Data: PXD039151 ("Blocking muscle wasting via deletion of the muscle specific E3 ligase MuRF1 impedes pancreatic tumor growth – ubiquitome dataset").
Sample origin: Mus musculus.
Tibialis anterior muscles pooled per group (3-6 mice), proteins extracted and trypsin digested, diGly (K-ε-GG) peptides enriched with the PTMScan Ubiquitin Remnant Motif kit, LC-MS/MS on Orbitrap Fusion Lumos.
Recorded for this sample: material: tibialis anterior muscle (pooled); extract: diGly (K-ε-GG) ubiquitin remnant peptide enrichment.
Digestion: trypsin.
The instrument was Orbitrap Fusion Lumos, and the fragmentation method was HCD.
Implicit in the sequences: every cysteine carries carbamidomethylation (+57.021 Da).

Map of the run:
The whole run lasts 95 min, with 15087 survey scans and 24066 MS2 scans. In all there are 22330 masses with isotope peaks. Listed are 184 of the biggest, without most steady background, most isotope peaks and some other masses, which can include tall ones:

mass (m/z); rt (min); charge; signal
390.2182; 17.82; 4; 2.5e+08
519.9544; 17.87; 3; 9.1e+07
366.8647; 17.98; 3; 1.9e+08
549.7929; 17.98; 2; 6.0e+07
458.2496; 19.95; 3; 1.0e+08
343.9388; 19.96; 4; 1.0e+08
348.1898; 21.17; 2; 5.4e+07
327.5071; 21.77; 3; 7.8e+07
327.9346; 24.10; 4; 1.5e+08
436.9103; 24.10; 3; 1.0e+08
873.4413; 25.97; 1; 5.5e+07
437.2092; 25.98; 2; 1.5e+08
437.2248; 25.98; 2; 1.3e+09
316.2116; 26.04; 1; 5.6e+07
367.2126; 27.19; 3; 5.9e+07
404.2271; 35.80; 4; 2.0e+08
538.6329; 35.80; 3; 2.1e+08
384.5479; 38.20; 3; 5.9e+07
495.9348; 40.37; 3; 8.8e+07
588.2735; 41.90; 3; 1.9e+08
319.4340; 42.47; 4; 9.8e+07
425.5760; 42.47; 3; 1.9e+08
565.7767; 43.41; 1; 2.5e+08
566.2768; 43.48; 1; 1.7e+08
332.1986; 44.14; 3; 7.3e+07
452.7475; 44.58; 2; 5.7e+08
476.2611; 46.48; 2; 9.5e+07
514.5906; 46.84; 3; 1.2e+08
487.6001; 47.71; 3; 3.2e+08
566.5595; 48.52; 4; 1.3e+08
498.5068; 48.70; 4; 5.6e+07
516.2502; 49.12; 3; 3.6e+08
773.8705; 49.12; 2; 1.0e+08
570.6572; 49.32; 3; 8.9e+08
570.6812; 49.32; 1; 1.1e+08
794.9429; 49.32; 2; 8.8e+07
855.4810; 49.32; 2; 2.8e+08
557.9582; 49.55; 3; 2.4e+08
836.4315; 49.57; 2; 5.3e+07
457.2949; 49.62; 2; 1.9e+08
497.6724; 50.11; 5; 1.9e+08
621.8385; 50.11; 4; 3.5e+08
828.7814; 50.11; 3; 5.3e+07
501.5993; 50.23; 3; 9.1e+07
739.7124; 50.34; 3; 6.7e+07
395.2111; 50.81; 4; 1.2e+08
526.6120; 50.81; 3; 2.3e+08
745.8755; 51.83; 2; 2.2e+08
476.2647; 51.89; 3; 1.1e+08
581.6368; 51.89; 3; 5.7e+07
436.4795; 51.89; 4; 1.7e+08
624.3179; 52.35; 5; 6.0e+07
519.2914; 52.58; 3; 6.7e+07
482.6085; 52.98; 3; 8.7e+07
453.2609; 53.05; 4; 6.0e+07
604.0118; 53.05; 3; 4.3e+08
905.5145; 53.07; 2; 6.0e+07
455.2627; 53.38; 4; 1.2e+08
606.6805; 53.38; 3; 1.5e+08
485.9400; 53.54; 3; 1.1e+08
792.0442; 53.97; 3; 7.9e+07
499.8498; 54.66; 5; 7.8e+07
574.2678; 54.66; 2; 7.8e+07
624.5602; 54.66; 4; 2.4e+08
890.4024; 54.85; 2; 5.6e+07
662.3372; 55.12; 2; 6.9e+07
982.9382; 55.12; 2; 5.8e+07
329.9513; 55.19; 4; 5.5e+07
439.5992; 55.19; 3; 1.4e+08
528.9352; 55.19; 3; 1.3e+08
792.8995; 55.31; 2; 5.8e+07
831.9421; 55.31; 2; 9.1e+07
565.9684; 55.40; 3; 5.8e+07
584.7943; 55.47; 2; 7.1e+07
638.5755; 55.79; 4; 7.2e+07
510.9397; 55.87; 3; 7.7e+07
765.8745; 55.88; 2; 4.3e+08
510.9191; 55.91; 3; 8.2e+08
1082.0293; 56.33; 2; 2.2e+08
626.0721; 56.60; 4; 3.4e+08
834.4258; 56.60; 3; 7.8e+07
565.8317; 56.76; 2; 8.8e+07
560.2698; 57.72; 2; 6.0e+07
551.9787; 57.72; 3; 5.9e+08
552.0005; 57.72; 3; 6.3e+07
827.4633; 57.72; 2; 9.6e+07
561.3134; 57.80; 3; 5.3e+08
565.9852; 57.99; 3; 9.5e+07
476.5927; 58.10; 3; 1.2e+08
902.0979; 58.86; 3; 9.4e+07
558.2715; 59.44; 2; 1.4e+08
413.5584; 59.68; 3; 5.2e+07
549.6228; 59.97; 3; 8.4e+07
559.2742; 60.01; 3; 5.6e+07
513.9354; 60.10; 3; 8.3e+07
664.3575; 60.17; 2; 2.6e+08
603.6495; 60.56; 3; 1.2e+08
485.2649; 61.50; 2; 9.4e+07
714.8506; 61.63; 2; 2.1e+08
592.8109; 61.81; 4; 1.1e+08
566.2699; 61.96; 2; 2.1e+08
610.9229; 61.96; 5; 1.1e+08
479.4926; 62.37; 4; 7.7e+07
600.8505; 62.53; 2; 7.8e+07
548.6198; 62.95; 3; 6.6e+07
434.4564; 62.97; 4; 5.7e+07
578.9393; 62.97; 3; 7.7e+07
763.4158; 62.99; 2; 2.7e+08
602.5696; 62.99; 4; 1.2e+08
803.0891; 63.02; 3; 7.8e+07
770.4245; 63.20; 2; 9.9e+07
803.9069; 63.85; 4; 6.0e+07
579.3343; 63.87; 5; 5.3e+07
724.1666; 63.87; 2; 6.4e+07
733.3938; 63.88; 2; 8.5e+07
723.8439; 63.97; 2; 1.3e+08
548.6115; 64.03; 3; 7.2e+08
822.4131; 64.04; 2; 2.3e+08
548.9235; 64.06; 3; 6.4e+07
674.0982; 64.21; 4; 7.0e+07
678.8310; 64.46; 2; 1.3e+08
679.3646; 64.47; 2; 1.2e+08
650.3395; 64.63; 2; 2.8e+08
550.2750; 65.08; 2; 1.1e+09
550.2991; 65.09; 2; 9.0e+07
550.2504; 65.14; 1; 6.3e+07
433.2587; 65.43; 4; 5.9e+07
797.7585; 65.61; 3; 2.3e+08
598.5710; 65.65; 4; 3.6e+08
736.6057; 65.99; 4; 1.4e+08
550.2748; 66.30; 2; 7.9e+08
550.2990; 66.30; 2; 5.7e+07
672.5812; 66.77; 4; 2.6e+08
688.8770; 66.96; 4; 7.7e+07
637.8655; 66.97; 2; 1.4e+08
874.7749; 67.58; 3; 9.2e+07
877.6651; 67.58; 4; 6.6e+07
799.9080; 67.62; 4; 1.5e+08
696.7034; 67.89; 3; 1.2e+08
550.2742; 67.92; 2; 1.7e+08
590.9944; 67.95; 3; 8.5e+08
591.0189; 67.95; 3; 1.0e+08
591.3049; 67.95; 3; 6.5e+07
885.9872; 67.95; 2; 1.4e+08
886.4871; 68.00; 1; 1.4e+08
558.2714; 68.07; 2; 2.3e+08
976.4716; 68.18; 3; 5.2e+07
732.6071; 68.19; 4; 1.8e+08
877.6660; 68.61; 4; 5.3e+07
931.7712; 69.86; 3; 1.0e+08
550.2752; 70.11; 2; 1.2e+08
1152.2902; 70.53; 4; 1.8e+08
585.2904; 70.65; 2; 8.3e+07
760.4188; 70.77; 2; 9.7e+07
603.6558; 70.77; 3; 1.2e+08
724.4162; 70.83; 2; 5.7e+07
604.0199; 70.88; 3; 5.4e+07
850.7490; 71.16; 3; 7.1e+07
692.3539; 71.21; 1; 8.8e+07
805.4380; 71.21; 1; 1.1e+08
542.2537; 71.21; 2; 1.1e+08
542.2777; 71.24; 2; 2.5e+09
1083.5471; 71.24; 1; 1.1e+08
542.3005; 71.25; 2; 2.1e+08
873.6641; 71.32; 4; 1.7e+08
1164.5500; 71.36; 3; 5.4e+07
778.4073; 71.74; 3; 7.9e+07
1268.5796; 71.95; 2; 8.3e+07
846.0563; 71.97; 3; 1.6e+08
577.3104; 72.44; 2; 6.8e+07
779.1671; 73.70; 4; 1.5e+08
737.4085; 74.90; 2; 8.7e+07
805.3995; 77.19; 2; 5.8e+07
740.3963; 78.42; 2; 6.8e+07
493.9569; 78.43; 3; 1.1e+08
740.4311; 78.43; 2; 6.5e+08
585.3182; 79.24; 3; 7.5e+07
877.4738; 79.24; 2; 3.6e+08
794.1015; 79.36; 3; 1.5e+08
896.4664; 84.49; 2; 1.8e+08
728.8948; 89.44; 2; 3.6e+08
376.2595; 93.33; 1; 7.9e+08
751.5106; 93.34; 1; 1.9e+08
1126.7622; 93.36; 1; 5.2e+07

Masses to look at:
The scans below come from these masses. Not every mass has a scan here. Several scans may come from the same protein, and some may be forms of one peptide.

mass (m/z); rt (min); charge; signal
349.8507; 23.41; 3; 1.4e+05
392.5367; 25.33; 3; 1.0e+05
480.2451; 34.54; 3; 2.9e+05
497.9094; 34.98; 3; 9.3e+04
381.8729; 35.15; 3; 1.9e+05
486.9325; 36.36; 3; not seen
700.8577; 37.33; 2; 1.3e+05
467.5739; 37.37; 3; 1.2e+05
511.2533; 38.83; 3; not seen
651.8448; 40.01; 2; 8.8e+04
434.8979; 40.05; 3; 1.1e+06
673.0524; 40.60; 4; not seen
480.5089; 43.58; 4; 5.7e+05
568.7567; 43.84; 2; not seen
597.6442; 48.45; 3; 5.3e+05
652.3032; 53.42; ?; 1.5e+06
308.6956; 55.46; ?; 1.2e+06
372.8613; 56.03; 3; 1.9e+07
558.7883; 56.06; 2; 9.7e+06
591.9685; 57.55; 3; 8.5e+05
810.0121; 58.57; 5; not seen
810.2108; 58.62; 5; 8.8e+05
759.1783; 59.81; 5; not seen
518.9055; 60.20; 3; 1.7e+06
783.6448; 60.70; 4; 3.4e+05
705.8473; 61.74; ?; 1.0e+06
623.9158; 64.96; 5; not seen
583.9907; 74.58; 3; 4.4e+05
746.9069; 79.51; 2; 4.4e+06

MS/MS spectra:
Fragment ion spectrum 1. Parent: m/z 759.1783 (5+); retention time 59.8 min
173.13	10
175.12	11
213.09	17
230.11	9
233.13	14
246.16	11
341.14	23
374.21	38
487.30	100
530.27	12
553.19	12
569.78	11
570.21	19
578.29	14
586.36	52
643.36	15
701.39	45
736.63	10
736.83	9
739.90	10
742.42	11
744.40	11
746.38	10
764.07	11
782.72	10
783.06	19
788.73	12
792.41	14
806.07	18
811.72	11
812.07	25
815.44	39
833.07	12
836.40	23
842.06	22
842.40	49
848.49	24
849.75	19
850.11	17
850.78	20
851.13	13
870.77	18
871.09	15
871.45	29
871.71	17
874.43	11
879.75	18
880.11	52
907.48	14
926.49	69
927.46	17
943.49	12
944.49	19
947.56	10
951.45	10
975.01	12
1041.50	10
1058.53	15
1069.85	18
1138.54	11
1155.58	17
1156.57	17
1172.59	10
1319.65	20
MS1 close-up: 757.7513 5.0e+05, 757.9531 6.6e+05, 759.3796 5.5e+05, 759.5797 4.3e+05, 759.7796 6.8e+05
Fragment annotation: 175.12: y1 | 213.09: internal PD | 246.16: y2 | 341.14: internal PDQ | 374.21: y3 | 487.30: y4 | 530.27: b4 | 569.78: y10-NH3++ | 570.21: internal PDQND | 578.29: y10++ | 586.36: y5 | 643.36: b5 | 701.39: y6 | 742.42: b6 | 788.73: b19+++ | 792.41: b13-NH3++ | 815.44: y7 | 842.06: b20+++ | 927.46: b8-NH3 | 943.49: y8 | 944.49: b8 | 1041.50: y9-NH3 | 1058.53: y9 | 1138.54: y10-NH3 | 1155.58: y10 | 1172.59: b10
Top candidate: KCQILVSDIDYKHPLHEWTCLPDQNDVIQAR
Match confidence: 99%
From: Nebulin (Neb, A0A571BF58)

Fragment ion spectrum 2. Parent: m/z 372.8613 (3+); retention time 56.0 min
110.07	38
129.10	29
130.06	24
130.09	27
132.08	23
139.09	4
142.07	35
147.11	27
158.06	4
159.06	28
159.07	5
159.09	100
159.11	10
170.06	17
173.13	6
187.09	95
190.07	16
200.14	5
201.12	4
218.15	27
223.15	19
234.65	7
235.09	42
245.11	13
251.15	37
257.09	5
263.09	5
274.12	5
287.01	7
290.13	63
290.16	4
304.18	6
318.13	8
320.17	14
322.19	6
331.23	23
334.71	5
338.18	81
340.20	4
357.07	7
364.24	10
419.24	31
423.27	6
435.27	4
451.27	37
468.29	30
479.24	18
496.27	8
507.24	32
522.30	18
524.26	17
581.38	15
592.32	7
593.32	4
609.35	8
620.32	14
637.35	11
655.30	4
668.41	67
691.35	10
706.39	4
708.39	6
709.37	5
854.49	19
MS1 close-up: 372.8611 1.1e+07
Fragment annotation: 110.07: imm. H | 129.10: y1-H2O | 130.09: y1-NH3 | 147.11: y1 | 159.09: imm. W | 200.14: y2-H2O | 201.12: y2-NH3 | 218.15: y2 | 234.65: y4++ | 235.09: a2 | 263.09: b2 | 320.17: internal SLH-H2O | 322.19: internal HIA | 331.23: y3 | 334.71: y6++ | 338.18: internal SLH | 364.24: internal LHI | 419.24: y7-NH3++ | 435.27: internal LHIA | 451.27: y4-NH3 | 468.29: y4 | 524.26: internal WSLH | 581.38: y5 | 668.41: y6 | 854.49: y7
Top candidate: MMWSLHIAK
Match confidence: 99%
From: Nebulin (Neb, A0A571BF58)

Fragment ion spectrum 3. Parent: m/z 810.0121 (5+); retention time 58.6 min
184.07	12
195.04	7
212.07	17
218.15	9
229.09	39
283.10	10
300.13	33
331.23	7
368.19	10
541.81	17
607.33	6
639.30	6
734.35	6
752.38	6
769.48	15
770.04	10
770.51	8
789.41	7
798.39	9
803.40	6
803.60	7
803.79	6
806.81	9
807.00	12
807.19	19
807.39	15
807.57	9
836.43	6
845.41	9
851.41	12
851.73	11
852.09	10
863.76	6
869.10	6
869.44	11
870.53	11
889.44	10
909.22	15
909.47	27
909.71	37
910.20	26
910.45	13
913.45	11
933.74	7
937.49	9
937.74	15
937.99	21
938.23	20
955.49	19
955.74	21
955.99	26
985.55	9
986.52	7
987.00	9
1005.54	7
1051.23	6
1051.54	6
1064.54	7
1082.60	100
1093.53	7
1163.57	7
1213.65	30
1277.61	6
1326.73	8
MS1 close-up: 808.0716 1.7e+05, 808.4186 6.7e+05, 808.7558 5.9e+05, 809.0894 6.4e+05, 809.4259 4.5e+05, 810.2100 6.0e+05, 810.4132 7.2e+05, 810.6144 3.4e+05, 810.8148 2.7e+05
Fragment annotation: 212.07: b2-NH3 | 218.15: y2 | 229.09: b2 | 283.10: b3-NH3 | 300.13: b3 | 331.23: y3 | 541.81: y10++ | 607.33: y11++ | 639.30: internal PDTPEV | 769.48: y7 | 870.53: y8 | 985.55: y9 | 1082.60: y10 | 1213.65: y11 | 1326.73: y12
Top candidate: NNAITMNHHLYTEAWNKDKTTVHIMPDTPEVILAK
Match confidence: 90%
From: Nebulin (Neb, A0A571BF58)

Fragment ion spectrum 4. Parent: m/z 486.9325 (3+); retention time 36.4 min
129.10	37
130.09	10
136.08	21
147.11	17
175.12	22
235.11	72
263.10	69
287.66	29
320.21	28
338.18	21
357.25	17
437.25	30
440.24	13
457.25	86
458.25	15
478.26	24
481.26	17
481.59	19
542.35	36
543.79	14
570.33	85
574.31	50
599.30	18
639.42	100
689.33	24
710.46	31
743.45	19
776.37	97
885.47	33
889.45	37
Fragment annotation: 136.08: imm. Y | 175.12: y1 | 287.66: y4++ | 338.18: y2 | 437.25: y3 | 457.25: b4 | 481.26: precursor-NH3+++ | 481.59: precursor-NH3+++ isotope | 570.33: b5 | 574.31: y4 | 689.33: y5 | 776.37: y6 | 885.47: b8 | 889.45: y7
Top candidate: RATQILSDHVYR
Match confidence: 99%
From: Nebulin (Neb, A0A571BF58)

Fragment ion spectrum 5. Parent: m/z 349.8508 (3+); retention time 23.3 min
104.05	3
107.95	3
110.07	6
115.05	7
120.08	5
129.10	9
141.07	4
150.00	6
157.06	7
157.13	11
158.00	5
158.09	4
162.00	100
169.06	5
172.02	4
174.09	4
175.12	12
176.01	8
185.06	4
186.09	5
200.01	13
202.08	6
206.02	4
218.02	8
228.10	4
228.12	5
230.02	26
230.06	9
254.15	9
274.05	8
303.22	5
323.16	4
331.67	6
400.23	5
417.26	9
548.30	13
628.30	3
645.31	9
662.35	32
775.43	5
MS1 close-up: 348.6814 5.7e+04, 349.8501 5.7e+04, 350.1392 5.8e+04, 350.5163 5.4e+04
Fragment annotation: 104.05: imm. M | 158.09: y1-NH3 | 174.09: a2 | 175.12: y1 | 185.06: b2-NH3 | 202.08: b2 | 303.22: y2 | 323.16: y5-NH3++ | 331.67: y5++ | 400.23: y3-NH3 | 417.26: y3 | 548.30: y4 | 645.31: y5-NH3 | 662.35: y5 | 775.43: y6
Top candidate: SNALNMNKR
Match confidence: 99%
From: Nebulin (Neb, A0A571BF58)

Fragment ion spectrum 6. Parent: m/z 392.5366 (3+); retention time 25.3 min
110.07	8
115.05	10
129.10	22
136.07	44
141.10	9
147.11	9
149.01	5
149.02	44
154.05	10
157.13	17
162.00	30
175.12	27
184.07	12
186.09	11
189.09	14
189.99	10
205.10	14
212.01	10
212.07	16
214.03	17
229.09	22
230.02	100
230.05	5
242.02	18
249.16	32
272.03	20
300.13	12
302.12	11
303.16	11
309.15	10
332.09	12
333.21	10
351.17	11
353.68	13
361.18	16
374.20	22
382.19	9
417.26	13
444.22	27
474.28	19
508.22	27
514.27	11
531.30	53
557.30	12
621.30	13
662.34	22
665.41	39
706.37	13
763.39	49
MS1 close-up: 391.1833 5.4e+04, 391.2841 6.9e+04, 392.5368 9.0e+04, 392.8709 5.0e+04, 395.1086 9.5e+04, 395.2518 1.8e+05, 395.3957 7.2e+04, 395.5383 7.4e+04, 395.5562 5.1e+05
Fragment annotation: 175.12: y1 | 212.07: b2-NH3 | 229.09: b2 | 300.13: b3 | 382.19: y5++ | 417.26: y2 | 514.27: b5 | 531.30: y3 | 662.34: y4 | 763.39: y5
Top candidate: NNAITMNK[GG]R
Match confidence: 99%
From: Nebulin (Neb, A0A571BF58)

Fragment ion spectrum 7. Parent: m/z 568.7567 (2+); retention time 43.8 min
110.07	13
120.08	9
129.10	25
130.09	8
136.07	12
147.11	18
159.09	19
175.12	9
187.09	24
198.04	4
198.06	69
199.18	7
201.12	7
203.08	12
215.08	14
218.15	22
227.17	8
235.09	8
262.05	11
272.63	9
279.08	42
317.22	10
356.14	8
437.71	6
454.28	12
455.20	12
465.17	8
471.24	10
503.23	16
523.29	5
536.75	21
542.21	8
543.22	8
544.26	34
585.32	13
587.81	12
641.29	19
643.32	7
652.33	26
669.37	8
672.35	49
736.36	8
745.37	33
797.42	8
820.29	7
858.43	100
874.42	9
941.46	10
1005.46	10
Fragment annotation: 110.07: imm. H | 129.10: y1-H2O | 130.09: y1-NH3 | 147.11: y1 | 159.09: imm. W | 201.12: y2-NH3 | 215.08: b2-CH4SO | 218.15: y2 | 279.08: b2 | 317.22: y3 | 356.14: internal SMH | 454.28: y4 | 455.20: internal SMHV | 465.17: b3 | 471.24: y8-CH4SO++ | 503.23: y8++ | 536.75: precursor-CH4SO++ | 542.21: internal WSMH | 585.32: y5 | 672.35: y6 | 820.29: b6 | 858.43: y7 | 941.46: y8-CH4SO | 1005.46: y8
Top candidate: MM[Oxidation]WSMHVAK
Match confidence: 99%
From: Nebulin (Neb, A0A571BF58)

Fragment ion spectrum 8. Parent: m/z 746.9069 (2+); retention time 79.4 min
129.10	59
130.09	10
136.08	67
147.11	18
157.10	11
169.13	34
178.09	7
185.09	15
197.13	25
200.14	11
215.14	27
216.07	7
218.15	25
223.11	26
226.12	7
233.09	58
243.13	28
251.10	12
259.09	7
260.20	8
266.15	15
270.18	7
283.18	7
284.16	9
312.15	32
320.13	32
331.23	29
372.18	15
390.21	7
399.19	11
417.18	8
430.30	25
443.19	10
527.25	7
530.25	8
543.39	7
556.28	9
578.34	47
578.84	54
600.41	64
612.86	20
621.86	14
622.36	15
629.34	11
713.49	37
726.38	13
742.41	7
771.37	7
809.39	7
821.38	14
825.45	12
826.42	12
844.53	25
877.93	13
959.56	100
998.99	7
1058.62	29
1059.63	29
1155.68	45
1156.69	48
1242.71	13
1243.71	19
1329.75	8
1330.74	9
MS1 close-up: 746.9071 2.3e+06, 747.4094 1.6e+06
Fragment annotation: 129.10: y1-H2O | 130.09: y1-NH3 | 136.08: imm. Y | 147.11: y1 | 157.10: internal SP-CO | 169.13: internal PV-CO | 185.09: internal SP | 197.13: internal PV | 200.14: y2-H2O | 218.15: y2 | 223.11: a2 | 233.09: b2-H2O | 251.10: b2 | 266.15: internal SPV-H2O | 270.18: internal GIV | 284.16: internal SPV | 312.15: internal PVD | 320.13: b3-H2O | 331.23: y3 | 399.19: internal SPVD | 417.18: b4-H2O | 430.30: y4 | 443.19: internal PVDM | 543.39: y5 | 556.28: internal PVDML | 578.34: y11++ | 578.84: y11++ isotope | 600.41: y6 | 612.86: y12-H2O++ | 621.86: y12++ | 622.36: y12++ isotope | 713.49: y7 | 844.53: y8 | 959.56: y9 | 1058.62: y10 | 1059.63: y10 isotope | 1155.68: y11 | 1156.69: y11 isotope | 1242.71: y12 | 1243.71: y12 isotope | 1329.75: y13
Top candidate: YSSPVDMLGIVLAK
Match confidence: 99%
From: Nebulin (Neb, A0A571BF58)

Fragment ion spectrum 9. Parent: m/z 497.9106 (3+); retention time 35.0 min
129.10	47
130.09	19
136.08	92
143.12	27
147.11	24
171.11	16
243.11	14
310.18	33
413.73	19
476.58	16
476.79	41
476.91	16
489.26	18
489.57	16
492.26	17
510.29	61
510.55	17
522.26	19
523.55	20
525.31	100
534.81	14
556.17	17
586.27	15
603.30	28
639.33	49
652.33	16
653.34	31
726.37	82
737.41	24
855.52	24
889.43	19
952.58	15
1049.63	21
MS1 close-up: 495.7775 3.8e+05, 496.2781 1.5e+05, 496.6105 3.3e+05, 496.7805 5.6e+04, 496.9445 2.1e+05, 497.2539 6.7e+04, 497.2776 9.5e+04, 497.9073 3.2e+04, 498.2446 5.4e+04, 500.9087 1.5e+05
Fragment annotation: 129.10: y1-H2O | 130.09: y1-NH3 | 136.08: imm. Y | 147.11: y1 | 310.18: y2 | 510.29: y4 | 586.27: b5-NH3 | 603.30: b5 | 639.33: y5 | 726.37: y6 | 889.43: y7
Top candidate: M[Oxidation]NKVNYSESLYK
Match confidence: 99%
From: Nebulin (Neb, A0A571BF58)

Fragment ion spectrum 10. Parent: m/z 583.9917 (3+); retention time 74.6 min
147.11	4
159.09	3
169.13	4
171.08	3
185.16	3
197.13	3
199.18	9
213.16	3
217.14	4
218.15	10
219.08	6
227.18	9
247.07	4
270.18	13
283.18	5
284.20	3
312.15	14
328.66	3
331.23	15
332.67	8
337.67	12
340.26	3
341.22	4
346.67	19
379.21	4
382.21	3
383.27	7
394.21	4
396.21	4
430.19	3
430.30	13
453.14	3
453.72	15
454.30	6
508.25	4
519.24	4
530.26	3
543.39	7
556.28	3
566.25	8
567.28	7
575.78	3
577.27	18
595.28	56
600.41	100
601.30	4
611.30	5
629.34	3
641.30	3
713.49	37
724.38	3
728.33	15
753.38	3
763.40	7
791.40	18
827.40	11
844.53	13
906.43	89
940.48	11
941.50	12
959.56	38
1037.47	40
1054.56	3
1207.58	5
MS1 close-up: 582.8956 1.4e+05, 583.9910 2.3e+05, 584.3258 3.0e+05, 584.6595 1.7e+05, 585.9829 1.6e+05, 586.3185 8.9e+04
Against scan 8, this peptide measures about 257.15 Da heavier. Shared peaks include scan 8's y2, y3, y4, y5, y6, y7, y8 and y9. Shifted by that mass: scan 8's b2 to 508.25 (b4 here).
Fragment annotation: 147.11: y1 | 169.13: internal PV-CO | 185.16: internal IV-CO | 197.13: internal PV | 213.16: internal IV | 218.15: y2 | 219.08: internal DM-CO | 247.07: internal DM | 270.18: internal GIV | 284.20: internal LGI | 312.15: internal PVD | 331.23: y3 | 337.67: b6-H2O++ | 346.67: b6++ | 383.27: internal LGIV | 396.21: b7++ | 430.30: y4 | 453.72: b8++ | 508.25: b4 | 519.24: b9++ | 543.39: y5 | 556.28: internal PVDML | 575.78: b10++ | 577.27: b5-H2O | 595.28: b5 | 600.41: y6 | 713.49: y7 | 763.40: a7 | 791.40: b7 | 844.53: y8 | 906.43: b8 | 959.56: y9 | 1037.47: b9 | 1207.58: b11
Top candidate: TRYSSPVDMLGIVLAK
Match confidence: 99%
From: Nebulin (Neb, A0A571BF58)

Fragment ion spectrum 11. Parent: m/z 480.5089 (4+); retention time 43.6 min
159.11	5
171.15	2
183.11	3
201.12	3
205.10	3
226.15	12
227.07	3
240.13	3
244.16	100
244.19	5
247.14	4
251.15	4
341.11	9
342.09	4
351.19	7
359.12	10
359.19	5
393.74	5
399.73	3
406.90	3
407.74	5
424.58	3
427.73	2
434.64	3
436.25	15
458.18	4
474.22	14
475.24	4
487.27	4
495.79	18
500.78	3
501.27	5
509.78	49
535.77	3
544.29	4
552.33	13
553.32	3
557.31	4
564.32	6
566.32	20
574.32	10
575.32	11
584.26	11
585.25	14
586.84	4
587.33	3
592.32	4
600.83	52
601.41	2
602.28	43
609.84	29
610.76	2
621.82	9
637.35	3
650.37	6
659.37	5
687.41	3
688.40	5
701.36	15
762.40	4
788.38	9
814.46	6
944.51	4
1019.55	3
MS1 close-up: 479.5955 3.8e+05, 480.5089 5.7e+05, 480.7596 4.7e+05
Fragment annotation: 183.11: internal LS-H2O | 201.12: internal LS | 205.10: internal GF | 226.15: y2-H2O | 240.13: b2-NH3 | 244.16: y2 | 251.15: internal HI | 351.19: b6++ | 359.12: internal QDD | 359.19: y3 | 406.90: b11+++ | 407.74: b7++ | 427.73: b8-NH3++ | 436.25: b8++ | 474.22: y4 | 500.78: b9-H2O++ | 501.27: b9-NH3++ | 509.78: b9++ | 564.32: b5 | 566.32: b10++ | 584.26: y5-H2O | 585.25: y5-NH3 | 600.83: b11-H2O++ | 602.28: y5 | 609.84: b11++ | 650.37: b12-H2O++ | 659.37: b12++ | 701.36: y6 | 788.38: y7 | 814.46: b7
Top candidate: KQLGHHIGFLSVQDDPK
Match confidence: 99%
From: Nebulin (Neb, A0A571BF58)

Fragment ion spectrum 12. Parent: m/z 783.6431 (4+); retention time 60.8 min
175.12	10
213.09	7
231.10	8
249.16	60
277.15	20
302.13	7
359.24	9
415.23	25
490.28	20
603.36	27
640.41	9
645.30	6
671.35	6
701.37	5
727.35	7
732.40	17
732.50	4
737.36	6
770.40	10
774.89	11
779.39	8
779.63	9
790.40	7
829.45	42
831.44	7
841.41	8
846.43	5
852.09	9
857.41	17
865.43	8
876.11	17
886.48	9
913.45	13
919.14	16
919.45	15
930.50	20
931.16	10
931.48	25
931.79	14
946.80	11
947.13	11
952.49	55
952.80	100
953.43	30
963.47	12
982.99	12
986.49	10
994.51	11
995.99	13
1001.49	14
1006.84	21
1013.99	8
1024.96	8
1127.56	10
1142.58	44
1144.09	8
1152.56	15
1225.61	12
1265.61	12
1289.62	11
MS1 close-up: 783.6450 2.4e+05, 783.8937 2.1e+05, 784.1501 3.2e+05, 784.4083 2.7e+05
Fragment annotation: 175.12: y1 | 213.09: internal PD | 231.10: internal TE | 249.16: a2 | 277.15: b2 | 302.13: internal TEA | 359.24: y3 | 415.23: y7++ | 490.28: y4 | 603.36: y5 | 645.30: y11++ | 732.40: y6 | 770.40: y13++ | 779.39: precursor-NH3++++ | 829.45: y7 | 852.09: y21+++ | 865.43: b14++ | 913.45: b15-NH3++ | 930.50: y8 | 952.49: y24+++ | 986.49: b25+++ | 1006.84: y25+++ | 1142.58: y10 | 1225.61: y11-CH4SO | 1289.62: y11
Top candidate: LYTEAWDKDKTQIHIM[Oxidation]PDTPEIMLAR
Match confidence: 99%
From: Nebulin (Neb, A0A571BF58)

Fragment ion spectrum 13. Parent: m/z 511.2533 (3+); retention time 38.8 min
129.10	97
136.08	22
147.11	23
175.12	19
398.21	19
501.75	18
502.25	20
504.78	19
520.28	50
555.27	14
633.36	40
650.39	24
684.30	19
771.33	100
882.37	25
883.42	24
Fragment annotation: 129.10: y1-H2O | 136.08: imm. Y | 147.11: y1 | 520.28: b4 | 633.36: b5 | 684.30: y5 | 771.33: y6 | 882.37: y7-NH3
Top candidate: KVYELQSENMYK
Match confidence: 99%
From: Nebulin (Neb, A0A571BF58)

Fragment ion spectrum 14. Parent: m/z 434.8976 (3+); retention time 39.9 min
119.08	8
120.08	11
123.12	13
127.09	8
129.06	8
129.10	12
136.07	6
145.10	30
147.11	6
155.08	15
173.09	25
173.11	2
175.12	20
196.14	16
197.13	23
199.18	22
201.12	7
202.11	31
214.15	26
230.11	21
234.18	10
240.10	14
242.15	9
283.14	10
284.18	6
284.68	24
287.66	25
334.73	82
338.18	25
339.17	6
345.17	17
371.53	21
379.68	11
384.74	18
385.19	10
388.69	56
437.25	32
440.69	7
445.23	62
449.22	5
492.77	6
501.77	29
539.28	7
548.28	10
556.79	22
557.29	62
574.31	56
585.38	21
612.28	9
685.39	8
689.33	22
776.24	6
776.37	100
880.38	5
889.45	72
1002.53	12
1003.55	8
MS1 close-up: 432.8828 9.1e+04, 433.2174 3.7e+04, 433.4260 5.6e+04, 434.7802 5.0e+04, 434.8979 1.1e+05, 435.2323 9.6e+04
Relative to scan 4, the neutral mass is about 156.10 Da lighter. Shared peaks include scan 4's y1, y2, y3, y4, y4++, y5, y6 and y7.
Fragment annotation: 136.07: imm. Y | 145.10: a2 | 155.08: b2-H2O | 173.09: b2 | 175.12: y1 | 201.12: internal LS | 214.15: internal QI-CO | 230.11: internal TQ | 242.15: internal QI | 283.14: b3-H2O | 287.66: y4++ | 338.18: y2 | 345.17: y5++ | 379.68: y6-H2O++ | 388.69: y6++ | 437.25: y3 | 445.23: y7++ | 492.77: y8-H2O++ | 501.77: y8++ | 556.79: y9-H2O++ | 557.29: y4-NH3 | 574.31: y4 | 689.33: y5 | 776.37: y6 | 889.45: y7 | 1002.53: y8
Top candidate: ATQILSDHVYR
Match confidence: 99%
From: Nebulin (Neb, A0A571BF58)

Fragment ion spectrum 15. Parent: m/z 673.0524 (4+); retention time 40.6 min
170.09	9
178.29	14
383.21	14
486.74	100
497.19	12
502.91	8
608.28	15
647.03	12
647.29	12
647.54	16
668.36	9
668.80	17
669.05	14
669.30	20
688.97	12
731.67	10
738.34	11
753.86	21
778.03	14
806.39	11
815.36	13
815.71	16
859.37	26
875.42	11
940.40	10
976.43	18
Fragment annotation: 486.74: y6++ | 497.19: b4 | 502.91: y10+++ | 608.28: y8++ | 668.80: precursor-NH3++++ | 669.05: precursor-NH3++++ isotope | 669.30: precursor-NH3++++ 2nd isotope | 731.67: y16+++ | 738.34: b6 | 753.86: y10++ | 815.36: y18+++ | 859.37: b14++ | 875.42: y12++ | 940.40: b8 | 976.43: y14++
Top candidate: NMNHIQSDNEYKQDYREWYR
Match confidence: 90%
From: Nebulin (Neb, A0A571BF58)

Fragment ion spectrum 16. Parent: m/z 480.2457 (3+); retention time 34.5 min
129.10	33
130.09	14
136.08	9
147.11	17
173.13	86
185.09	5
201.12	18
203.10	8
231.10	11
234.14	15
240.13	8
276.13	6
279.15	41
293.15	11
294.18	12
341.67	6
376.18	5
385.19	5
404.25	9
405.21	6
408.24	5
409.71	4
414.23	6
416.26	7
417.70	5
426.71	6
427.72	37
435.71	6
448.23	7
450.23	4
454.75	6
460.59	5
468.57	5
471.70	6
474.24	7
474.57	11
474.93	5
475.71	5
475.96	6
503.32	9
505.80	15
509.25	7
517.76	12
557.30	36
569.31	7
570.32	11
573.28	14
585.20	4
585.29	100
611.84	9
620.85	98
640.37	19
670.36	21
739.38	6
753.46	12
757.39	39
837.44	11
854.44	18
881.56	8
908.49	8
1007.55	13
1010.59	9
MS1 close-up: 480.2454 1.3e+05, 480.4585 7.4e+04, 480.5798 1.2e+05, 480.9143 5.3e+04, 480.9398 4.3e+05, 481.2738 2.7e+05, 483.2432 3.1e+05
Fragment annotation: 129.10: y1-H2O | 130.09: y1-NH3 | 136.08: imm. Y | 147.11: y1 | 293.15: b4++ | 294.18: y2 | 341.67: b5++ | 376.18: b6-H2O++ | 385.19: b6++ | 405.21: y3-NH3 | 426.71: b7-H2O++ | 427.72: y7++ | 435.71: b7++ | 448.23: b3 | 474.24: precursor-H2O+++ | 474.57: precursor-NH3+++ | 509.25: b8++ | 557.30: a4 | 569.31: y4 | 573.28: b9++ | 585.29: b4 | 670.36: y5 | 739.38: y6-H2O | 757.39: y6 | 854.44: y7
Top candidate: YRQHPSTFQFK
Match confidence: 99%
From: Nebulin (Neb, A0A571BF58)
Likely co-fragmented peptide: TVTEEKIHVAVSK/3 at m/z 480.94, with 201.12: b2 | 234.14: y2 | 404.25: y4 | 503.32: y5 | 640.37: y6 | 753.46: y7 | 881.56: y8

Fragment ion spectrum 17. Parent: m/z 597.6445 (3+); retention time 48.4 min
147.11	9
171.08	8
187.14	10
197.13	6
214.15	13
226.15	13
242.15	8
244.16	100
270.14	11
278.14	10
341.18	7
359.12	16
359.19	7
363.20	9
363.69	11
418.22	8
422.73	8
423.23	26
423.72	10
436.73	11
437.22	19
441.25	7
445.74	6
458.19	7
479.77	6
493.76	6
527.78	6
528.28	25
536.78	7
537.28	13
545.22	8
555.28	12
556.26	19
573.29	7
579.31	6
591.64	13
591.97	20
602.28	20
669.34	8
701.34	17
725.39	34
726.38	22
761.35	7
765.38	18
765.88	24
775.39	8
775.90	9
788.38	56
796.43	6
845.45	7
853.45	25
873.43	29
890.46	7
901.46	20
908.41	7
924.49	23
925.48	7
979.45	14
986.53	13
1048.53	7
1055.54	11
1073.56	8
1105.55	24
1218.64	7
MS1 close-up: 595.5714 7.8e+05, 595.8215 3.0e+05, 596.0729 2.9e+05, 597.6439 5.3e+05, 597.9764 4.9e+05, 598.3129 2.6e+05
Compared with scan 11, this peptide measures about 128.09 Da lighter. The peaks in common include scan 11's y2, y5, y6 and y7. Moved by the same mass, divided by the ion's charge: that scan's b9++ to 445.74 (b8++ here).
Fragment annotation: 147.11: y1 | 214.15: a2 | 226.15: y2-H2O | 242.15: b2 | 244.16: y2 | 278.14: b5-H2O++ | 341.18: y3-H2O | 359.12: internal QDD | 363.20: b7-H2O++ | 363.69: b7-NH3++ | 418.22: b4-H2O | 436.73: b8-H2O++ | 437.22: b8-NH3++ | 445.74: b8++ | 458.19: internal VQDD | 493.76: b9-NH3++ | 536.78: b10-H2O++ | 537.28: b10-NH3++ | 555.28: b5-H2O | 556.26: b5-NH3 | 573.29: b5 | 591.64: precursor-H2O+++ | 591.97: precursor-NH3+++ | 602.28: y5 | 669.34: b6-NH3 | 701.34: y6 | 725.39: b7-H2O | 765.38: b14-H2O++ | 765.88: b14-H2O++ isotope | 775.39: y14++ | 775.90: y14++ isotope | 788.38: y7 | 873.43: b8-NH3 | 890.46: b8 | 901.46: y8 | 986.53: b9-NH3 | 1048.53: y9 | 1073.56: b10-NH3 | 1105.55: y10 | 1218.64: y11
Top candidate: QLGHHIGFLSVQDDPK
Match confidence: 99%
From: Nebulin (Neb, A0A571BF58)

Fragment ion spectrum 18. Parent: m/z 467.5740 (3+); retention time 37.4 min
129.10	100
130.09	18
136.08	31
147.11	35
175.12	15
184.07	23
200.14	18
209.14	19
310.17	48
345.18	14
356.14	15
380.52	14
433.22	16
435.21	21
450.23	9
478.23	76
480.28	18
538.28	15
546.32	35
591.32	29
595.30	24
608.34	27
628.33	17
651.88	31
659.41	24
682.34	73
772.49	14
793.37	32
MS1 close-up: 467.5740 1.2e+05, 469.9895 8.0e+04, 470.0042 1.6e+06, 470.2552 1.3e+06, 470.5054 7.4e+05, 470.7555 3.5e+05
Fragment annotation: 129.10: y1-H2O | 130.09: y1-NH3 | 136.08: imm. Y | 147.11: y1 | 200.14: b2 | 310.17: y2 | 450.23: a4 | 478.23: b4 | 480.28: y4 | 591.32: b5 | 595.30: y5 | 682.34: y6 | 793.37: y7-NH3
Top candidate: KAYDLQSDAVYK
Match confidence: 99%
From: Nebulin (Neb, A0A571BF58)

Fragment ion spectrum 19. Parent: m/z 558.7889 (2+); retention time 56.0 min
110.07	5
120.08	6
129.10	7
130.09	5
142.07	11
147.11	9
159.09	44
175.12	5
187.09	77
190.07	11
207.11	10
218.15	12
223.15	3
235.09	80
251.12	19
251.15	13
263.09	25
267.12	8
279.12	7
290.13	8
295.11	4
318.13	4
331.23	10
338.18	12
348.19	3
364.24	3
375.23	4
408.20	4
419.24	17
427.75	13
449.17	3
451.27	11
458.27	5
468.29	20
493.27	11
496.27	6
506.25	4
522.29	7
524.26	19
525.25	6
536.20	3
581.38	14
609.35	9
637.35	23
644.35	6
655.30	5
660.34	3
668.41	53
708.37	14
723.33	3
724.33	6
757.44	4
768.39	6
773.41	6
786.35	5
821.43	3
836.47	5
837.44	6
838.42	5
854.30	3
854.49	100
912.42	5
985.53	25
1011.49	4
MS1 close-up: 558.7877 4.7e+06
Same neutral mass as scan 2, at another charge and at about the same time. Shared peaks include scan 2's b2, y1, y2, y3, y4, y5, y6 and y7.
Fragment annotation: 110.07: imm. H | 129.10: y1-H2O | 130.09: y1-NH3 | 147.11: y1 | 159.09: imm. W | 218.15: y2 | 223.15: internal LH-CO | 235.09: a2 | 251.15: internal LH | 263.09: b2 | 290.13: internal MW-CO | 318.13: internal MW | 331.23: y3 | 338.18: internal SLH | 364.24: internal LHI | 419.24: y7-NH3++ | 427.75: y7++ | 449.17: b3 | 451.27: y4-NH3 | 468.29: y4 | 493.27: y8++ | 524.26: internal WSLH | 536.20: b4 | 581.38: y5 | 668.41: y6 | 786.35: b6 | 854.49: y7 | 985.53: y8
Top candidate: MMWSLHIAK
Match confidence: 99%
From: Nebulin (Neb, A0A571BF58)

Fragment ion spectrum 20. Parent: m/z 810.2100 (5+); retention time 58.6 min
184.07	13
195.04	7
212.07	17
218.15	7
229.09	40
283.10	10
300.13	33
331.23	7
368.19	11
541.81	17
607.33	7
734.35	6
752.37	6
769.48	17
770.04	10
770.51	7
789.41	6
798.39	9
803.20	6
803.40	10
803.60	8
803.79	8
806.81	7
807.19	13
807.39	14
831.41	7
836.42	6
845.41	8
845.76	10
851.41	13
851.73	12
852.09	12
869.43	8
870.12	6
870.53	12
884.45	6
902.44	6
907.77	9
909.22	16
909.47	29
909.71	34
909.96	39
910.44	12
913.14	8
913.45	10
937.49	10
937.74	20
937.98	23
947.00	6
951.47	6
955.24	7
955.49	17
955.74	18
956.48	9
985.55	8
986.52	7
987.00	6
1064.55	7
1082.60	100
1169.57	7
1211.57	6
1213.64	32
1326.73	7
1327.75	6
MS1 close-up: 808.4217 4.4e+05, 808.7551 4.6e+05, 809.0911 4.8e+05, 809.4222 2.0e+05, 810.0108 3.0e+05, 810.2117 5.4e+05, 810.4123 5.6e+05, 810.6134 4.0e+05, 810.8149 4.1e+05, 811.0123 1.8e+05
Fragment annotation: 212.07: b2-NH3 | 218.15: y2 | 229.09: b2 | 283.10: b3-NH3 | 300.13: b3 | 331.23: y3 | 541.81: y10++ | 607.33: y11++ | 769.48: y7 | 870.53: y8 | 913.14: y24+++ | 985.55: y9 | 1082.60: y10 | 1213.64: y11 | 1326.73: y12
Top candidate: NNAITMNHHLYTEAWNKDKTTVHIMPDTPEVILAK via the M+1 peak
Match confidence: 60%
Alternative assignments: NNAITMNHHLYTEAWN[Deamidated]KDKTTVHIMPDTPEVILAK - 10%; NNAITMN[Deamidated]HHLYTEAWNKDKTTVHIMPDTPEVILAK - 10%
From: Nebulin (Neb, A0A571BF58)

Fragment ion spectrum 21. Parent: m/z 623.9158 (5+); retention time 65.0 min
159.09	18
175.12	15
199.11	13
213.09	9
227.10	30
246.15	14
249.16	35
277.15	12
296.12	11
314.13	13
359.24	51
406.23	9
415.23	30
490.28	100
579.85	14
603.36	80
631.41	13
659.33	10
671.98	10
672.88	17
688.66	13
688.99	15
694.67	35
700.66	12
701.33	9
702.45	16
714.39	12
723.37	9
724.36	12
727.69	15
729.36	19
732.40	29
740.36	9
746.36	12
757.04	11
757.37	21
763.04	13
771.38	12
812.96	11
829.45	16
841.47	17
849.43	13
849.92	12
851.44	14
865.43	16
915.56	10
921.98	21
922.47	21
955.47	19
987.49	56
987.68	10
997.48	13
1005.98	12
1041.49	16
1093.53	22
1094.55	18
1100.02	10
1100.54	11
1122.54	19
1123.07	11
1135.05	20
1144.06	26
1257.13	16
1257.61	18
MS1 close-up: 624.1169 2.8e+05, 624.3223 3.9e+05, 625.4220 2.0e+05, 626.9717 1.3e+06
Against scan 12, the neutral mass is about 16.00 Da lighter. Recurring here: scan 12's b14++, y1, y3, y4, y5, y6, y7 and y7++.
Fragment annotation: 159.09: imm. W | 175.12: y1 | 199.11: internal TP | 213.09: internal PD | 227.10: internal PE | 246.15: y2 | 249.16: a2 | 277.15: b2 | 296.12: internal PDT-H2O | 314.13: internal PDT | 359.24: y3 | 406.23: y7-H2O++ | 415.23: y7++ | 490.28: y4 | 603.36: y5 | 714.39: y6-H2O | 729.36: b18+++ | 732.40: y6 | 740.36: b12++ | 746.36: b6-H2O | 763.04: b19+++ | 829.45: y7 | 865.43: b14++ | 921.98: b15++ | 987.49: b16++ | 1093.53: b18++ | 1135.05: b19-H2O++ | 1144.06: b19++ | 1257.13: b21++
Top candidate: LYTEAWDKDKTQIHIMPDTPEIMLAR
Match confidence: 99%
From: Nebulin (Neb, A0A571BF58)

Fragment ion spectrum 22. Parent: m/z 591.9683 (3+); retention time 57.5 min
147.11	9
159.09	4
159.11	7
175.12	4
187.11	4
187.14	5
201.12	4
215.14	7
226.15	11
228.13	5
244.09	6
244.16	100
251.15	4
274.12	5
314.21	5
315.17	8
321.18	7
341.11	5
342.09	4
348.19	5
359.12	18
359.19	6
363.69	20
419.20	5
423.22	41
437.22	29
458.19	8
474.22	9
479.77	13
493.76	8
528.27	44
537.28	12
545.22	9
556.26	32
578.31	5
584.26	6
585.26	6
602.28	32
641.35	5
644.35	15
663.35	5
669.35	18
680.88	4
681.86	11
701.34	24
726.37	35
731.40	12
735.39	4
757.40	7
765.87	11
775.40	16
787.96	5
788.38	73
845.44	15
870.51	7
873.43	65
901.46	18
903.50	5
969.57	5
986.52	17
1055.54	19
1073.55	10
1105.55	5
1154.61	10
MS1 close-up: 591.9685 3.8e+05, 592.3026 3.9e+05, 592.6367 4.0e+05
Compared with scan 17, this peptide measures about 17.03 Da lighter. Recurring here: scan 17's y1, y2, y5, y6, y7, y8 and y10. Moved by the same mass, divided by the ion's charge: that scan's b5 to 556.26, b8 to 873.43, b8++ to 437.22.
Fragment annotation: 147.11: y1 | 159.11: internal SV-CO | 187.11: internal SV | 201.12: internal LS | 226.15: y2-H2O | 228.13: internal VQ | 244.16: y2 | 251.15: internal HI | 315.17: internal SVQ | 348.19: internal FLS | 359.12: internal QDD | 359.19: y3 | 363.69: b7++ | 419.20: b4 | 437.22: b8++ | 458.19: internal VQDD | 474.22: y4 | 493.76: b9++ | 528.27: b10-H2O++ | 537.28: b10++ | 556.26: b5 | 578.31: b11-NH3++ | 584.26: y5-H2O | 585.26: y5-NH3 | 602.28: y5 | 669.35: b6 | 701.34: y6 | 726.37: b7 | 765.87: b14++ | 788.38: y7 | 845.44: a8 | 873.43: b8 | 901.46: y8 | 986.52: b9 | 1055.54: b10-H2O | 1073.55: b10 | 1105.55: y10 | 1154.61: b11-H2O
Top candidate: [Gln->pyro-Glu]-QLGHHIGFLSVQDDPK
Match confidence: 99%
From: Nebulin (Neb, A0A571BF58)

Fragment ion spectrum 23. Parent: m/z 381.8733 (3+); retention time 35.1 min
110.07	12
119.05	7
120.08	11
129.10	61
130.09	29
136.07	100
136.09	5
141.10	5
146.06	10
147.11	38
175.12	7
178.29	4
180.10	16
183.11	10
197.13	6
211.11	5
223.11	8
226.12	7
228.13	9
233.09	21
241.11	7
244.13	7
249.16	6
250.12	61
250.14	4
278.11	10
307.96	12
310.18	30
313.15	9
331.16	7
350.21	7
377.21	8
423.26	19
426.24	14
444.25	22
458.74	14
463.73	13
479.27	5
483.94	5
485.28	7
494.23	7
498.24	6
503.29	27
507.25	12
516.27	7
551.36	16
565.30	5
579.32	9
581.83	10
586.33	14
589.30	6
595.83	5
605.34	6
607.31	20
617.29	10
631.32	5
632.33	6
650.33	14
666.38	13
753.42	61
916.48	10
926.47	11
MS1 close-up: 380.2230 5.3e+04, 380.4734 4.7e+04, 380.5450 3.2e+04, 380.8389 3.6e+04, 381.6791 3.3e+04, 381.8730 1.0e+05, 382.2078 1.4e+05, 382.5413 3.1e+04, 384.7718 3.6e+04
Fragment annotation: 129.10: y1-H2O | 130.09: y1-NH3 | 136.07: imm. Y | 147.11: y1 | 211.11: b2-NH3 | 228.13: b2 | 310.18: y2 | 313.15: internal SDK-H2O | 331.16: internal SDK | 377.21: y6++ | 423.26: y3 | 444.25: internal SDKL | 458.74: y7++ | 494.23: internal YSDK | 507.25: y8-NH3++ | 551.36: y4 | 666.38: y5 | 753.42: y6 | 916.48: y7
Top candidate: INYSDKLYK
Match confidence: 99%
From: Nebulin (Neb, A0A571BF58)

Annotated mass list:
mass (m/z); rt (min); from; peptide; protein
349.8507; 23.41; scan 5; SNALNMNKR; Neb
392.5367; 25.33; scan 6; NNAITMNK[GG]R; Neb
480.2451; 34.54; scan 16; YRQHPSTFQFK; Neb
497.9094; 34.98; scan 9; M[Oxidation]NKVNYSESLYK; Neb
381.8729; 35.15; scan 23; INYSDKLYK; Neb
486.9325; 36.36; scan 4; RATQILSDHVYR; Neb
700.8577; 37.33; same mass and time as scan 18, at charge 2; KAYDLQSDAVYK; Neb
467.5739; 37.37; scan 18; KAYDLQSDAVYK; Neb
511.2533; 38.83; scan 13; KVYELQSENMYK; Neb
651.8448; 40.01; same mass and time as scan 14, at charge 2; ATQILSDHVYR; Neb
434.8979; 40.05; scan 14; ATQILSDHVYR; Neb
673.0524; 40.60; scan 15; NMNHIQSDNEYKQDYREWYR; Neb
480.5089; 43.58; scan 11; KQLGHHIGFLSVQDDPK; Neb
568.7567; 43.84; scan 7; MM[Oxidation]WSMHVAK; Neb
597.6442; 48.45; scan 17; QLGHHIGFLSVQDDPK; Neb
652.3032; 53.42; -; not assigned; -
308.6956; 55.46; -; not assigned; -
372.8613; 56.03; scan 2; MMWSLHIAK; Neb
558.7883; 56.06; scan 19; MMWSLHIAK; Neb
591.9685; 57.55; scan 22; [Gln->pyro-Glu]-QLGHHIGFLSVQDDPK; Neb
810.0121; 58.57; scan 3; NNAITMNHHLYTEAWNKDKTTVHIMPDTPEVILAK; Neb
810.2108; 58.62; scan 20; NNAITMNHHLYTEAWNKDKTTVHIMPDTPEVILAK via the M+1 peak (modification uncertain); Neb
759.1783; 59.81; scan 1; KCQILVSDIDYKHPLHEWTCLPDQNDVIQAR; Neb
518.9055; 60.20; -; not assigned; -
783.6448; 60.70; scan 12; LYTEAWDKDKTQIHIM[Oxidation]PDTPEIMLAR; Neb
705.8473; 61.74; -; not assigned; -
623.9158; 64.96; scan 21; LYTEAWDKDKTQIHIMPDTPEIMLAR; Neb
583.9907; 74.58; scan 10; TRYSSPVDMLGIVLAK; Neb
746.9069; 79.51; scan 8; YSSPVDMLGIVLAK; Neb

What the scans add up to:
- Scans 1, 2, 3, 4, 5, 6, 7, 8, 9, 10, 11, 12, 13, 14, 15, 16, 17, 18, 19, 20, 21, 22 and 23: 19 peptides of Nebulin (Neb, A0A571BF58). These scans cover residues 2153-2172, 2199-2209, 2309-2325, 2397-2408, 2569-2577, 2675-2686, 2708-2742, 2951-2997, 3194-3202, 3541-3549, 3565-3580, 3718-3726 and 3824-3866 of its 7523 residues.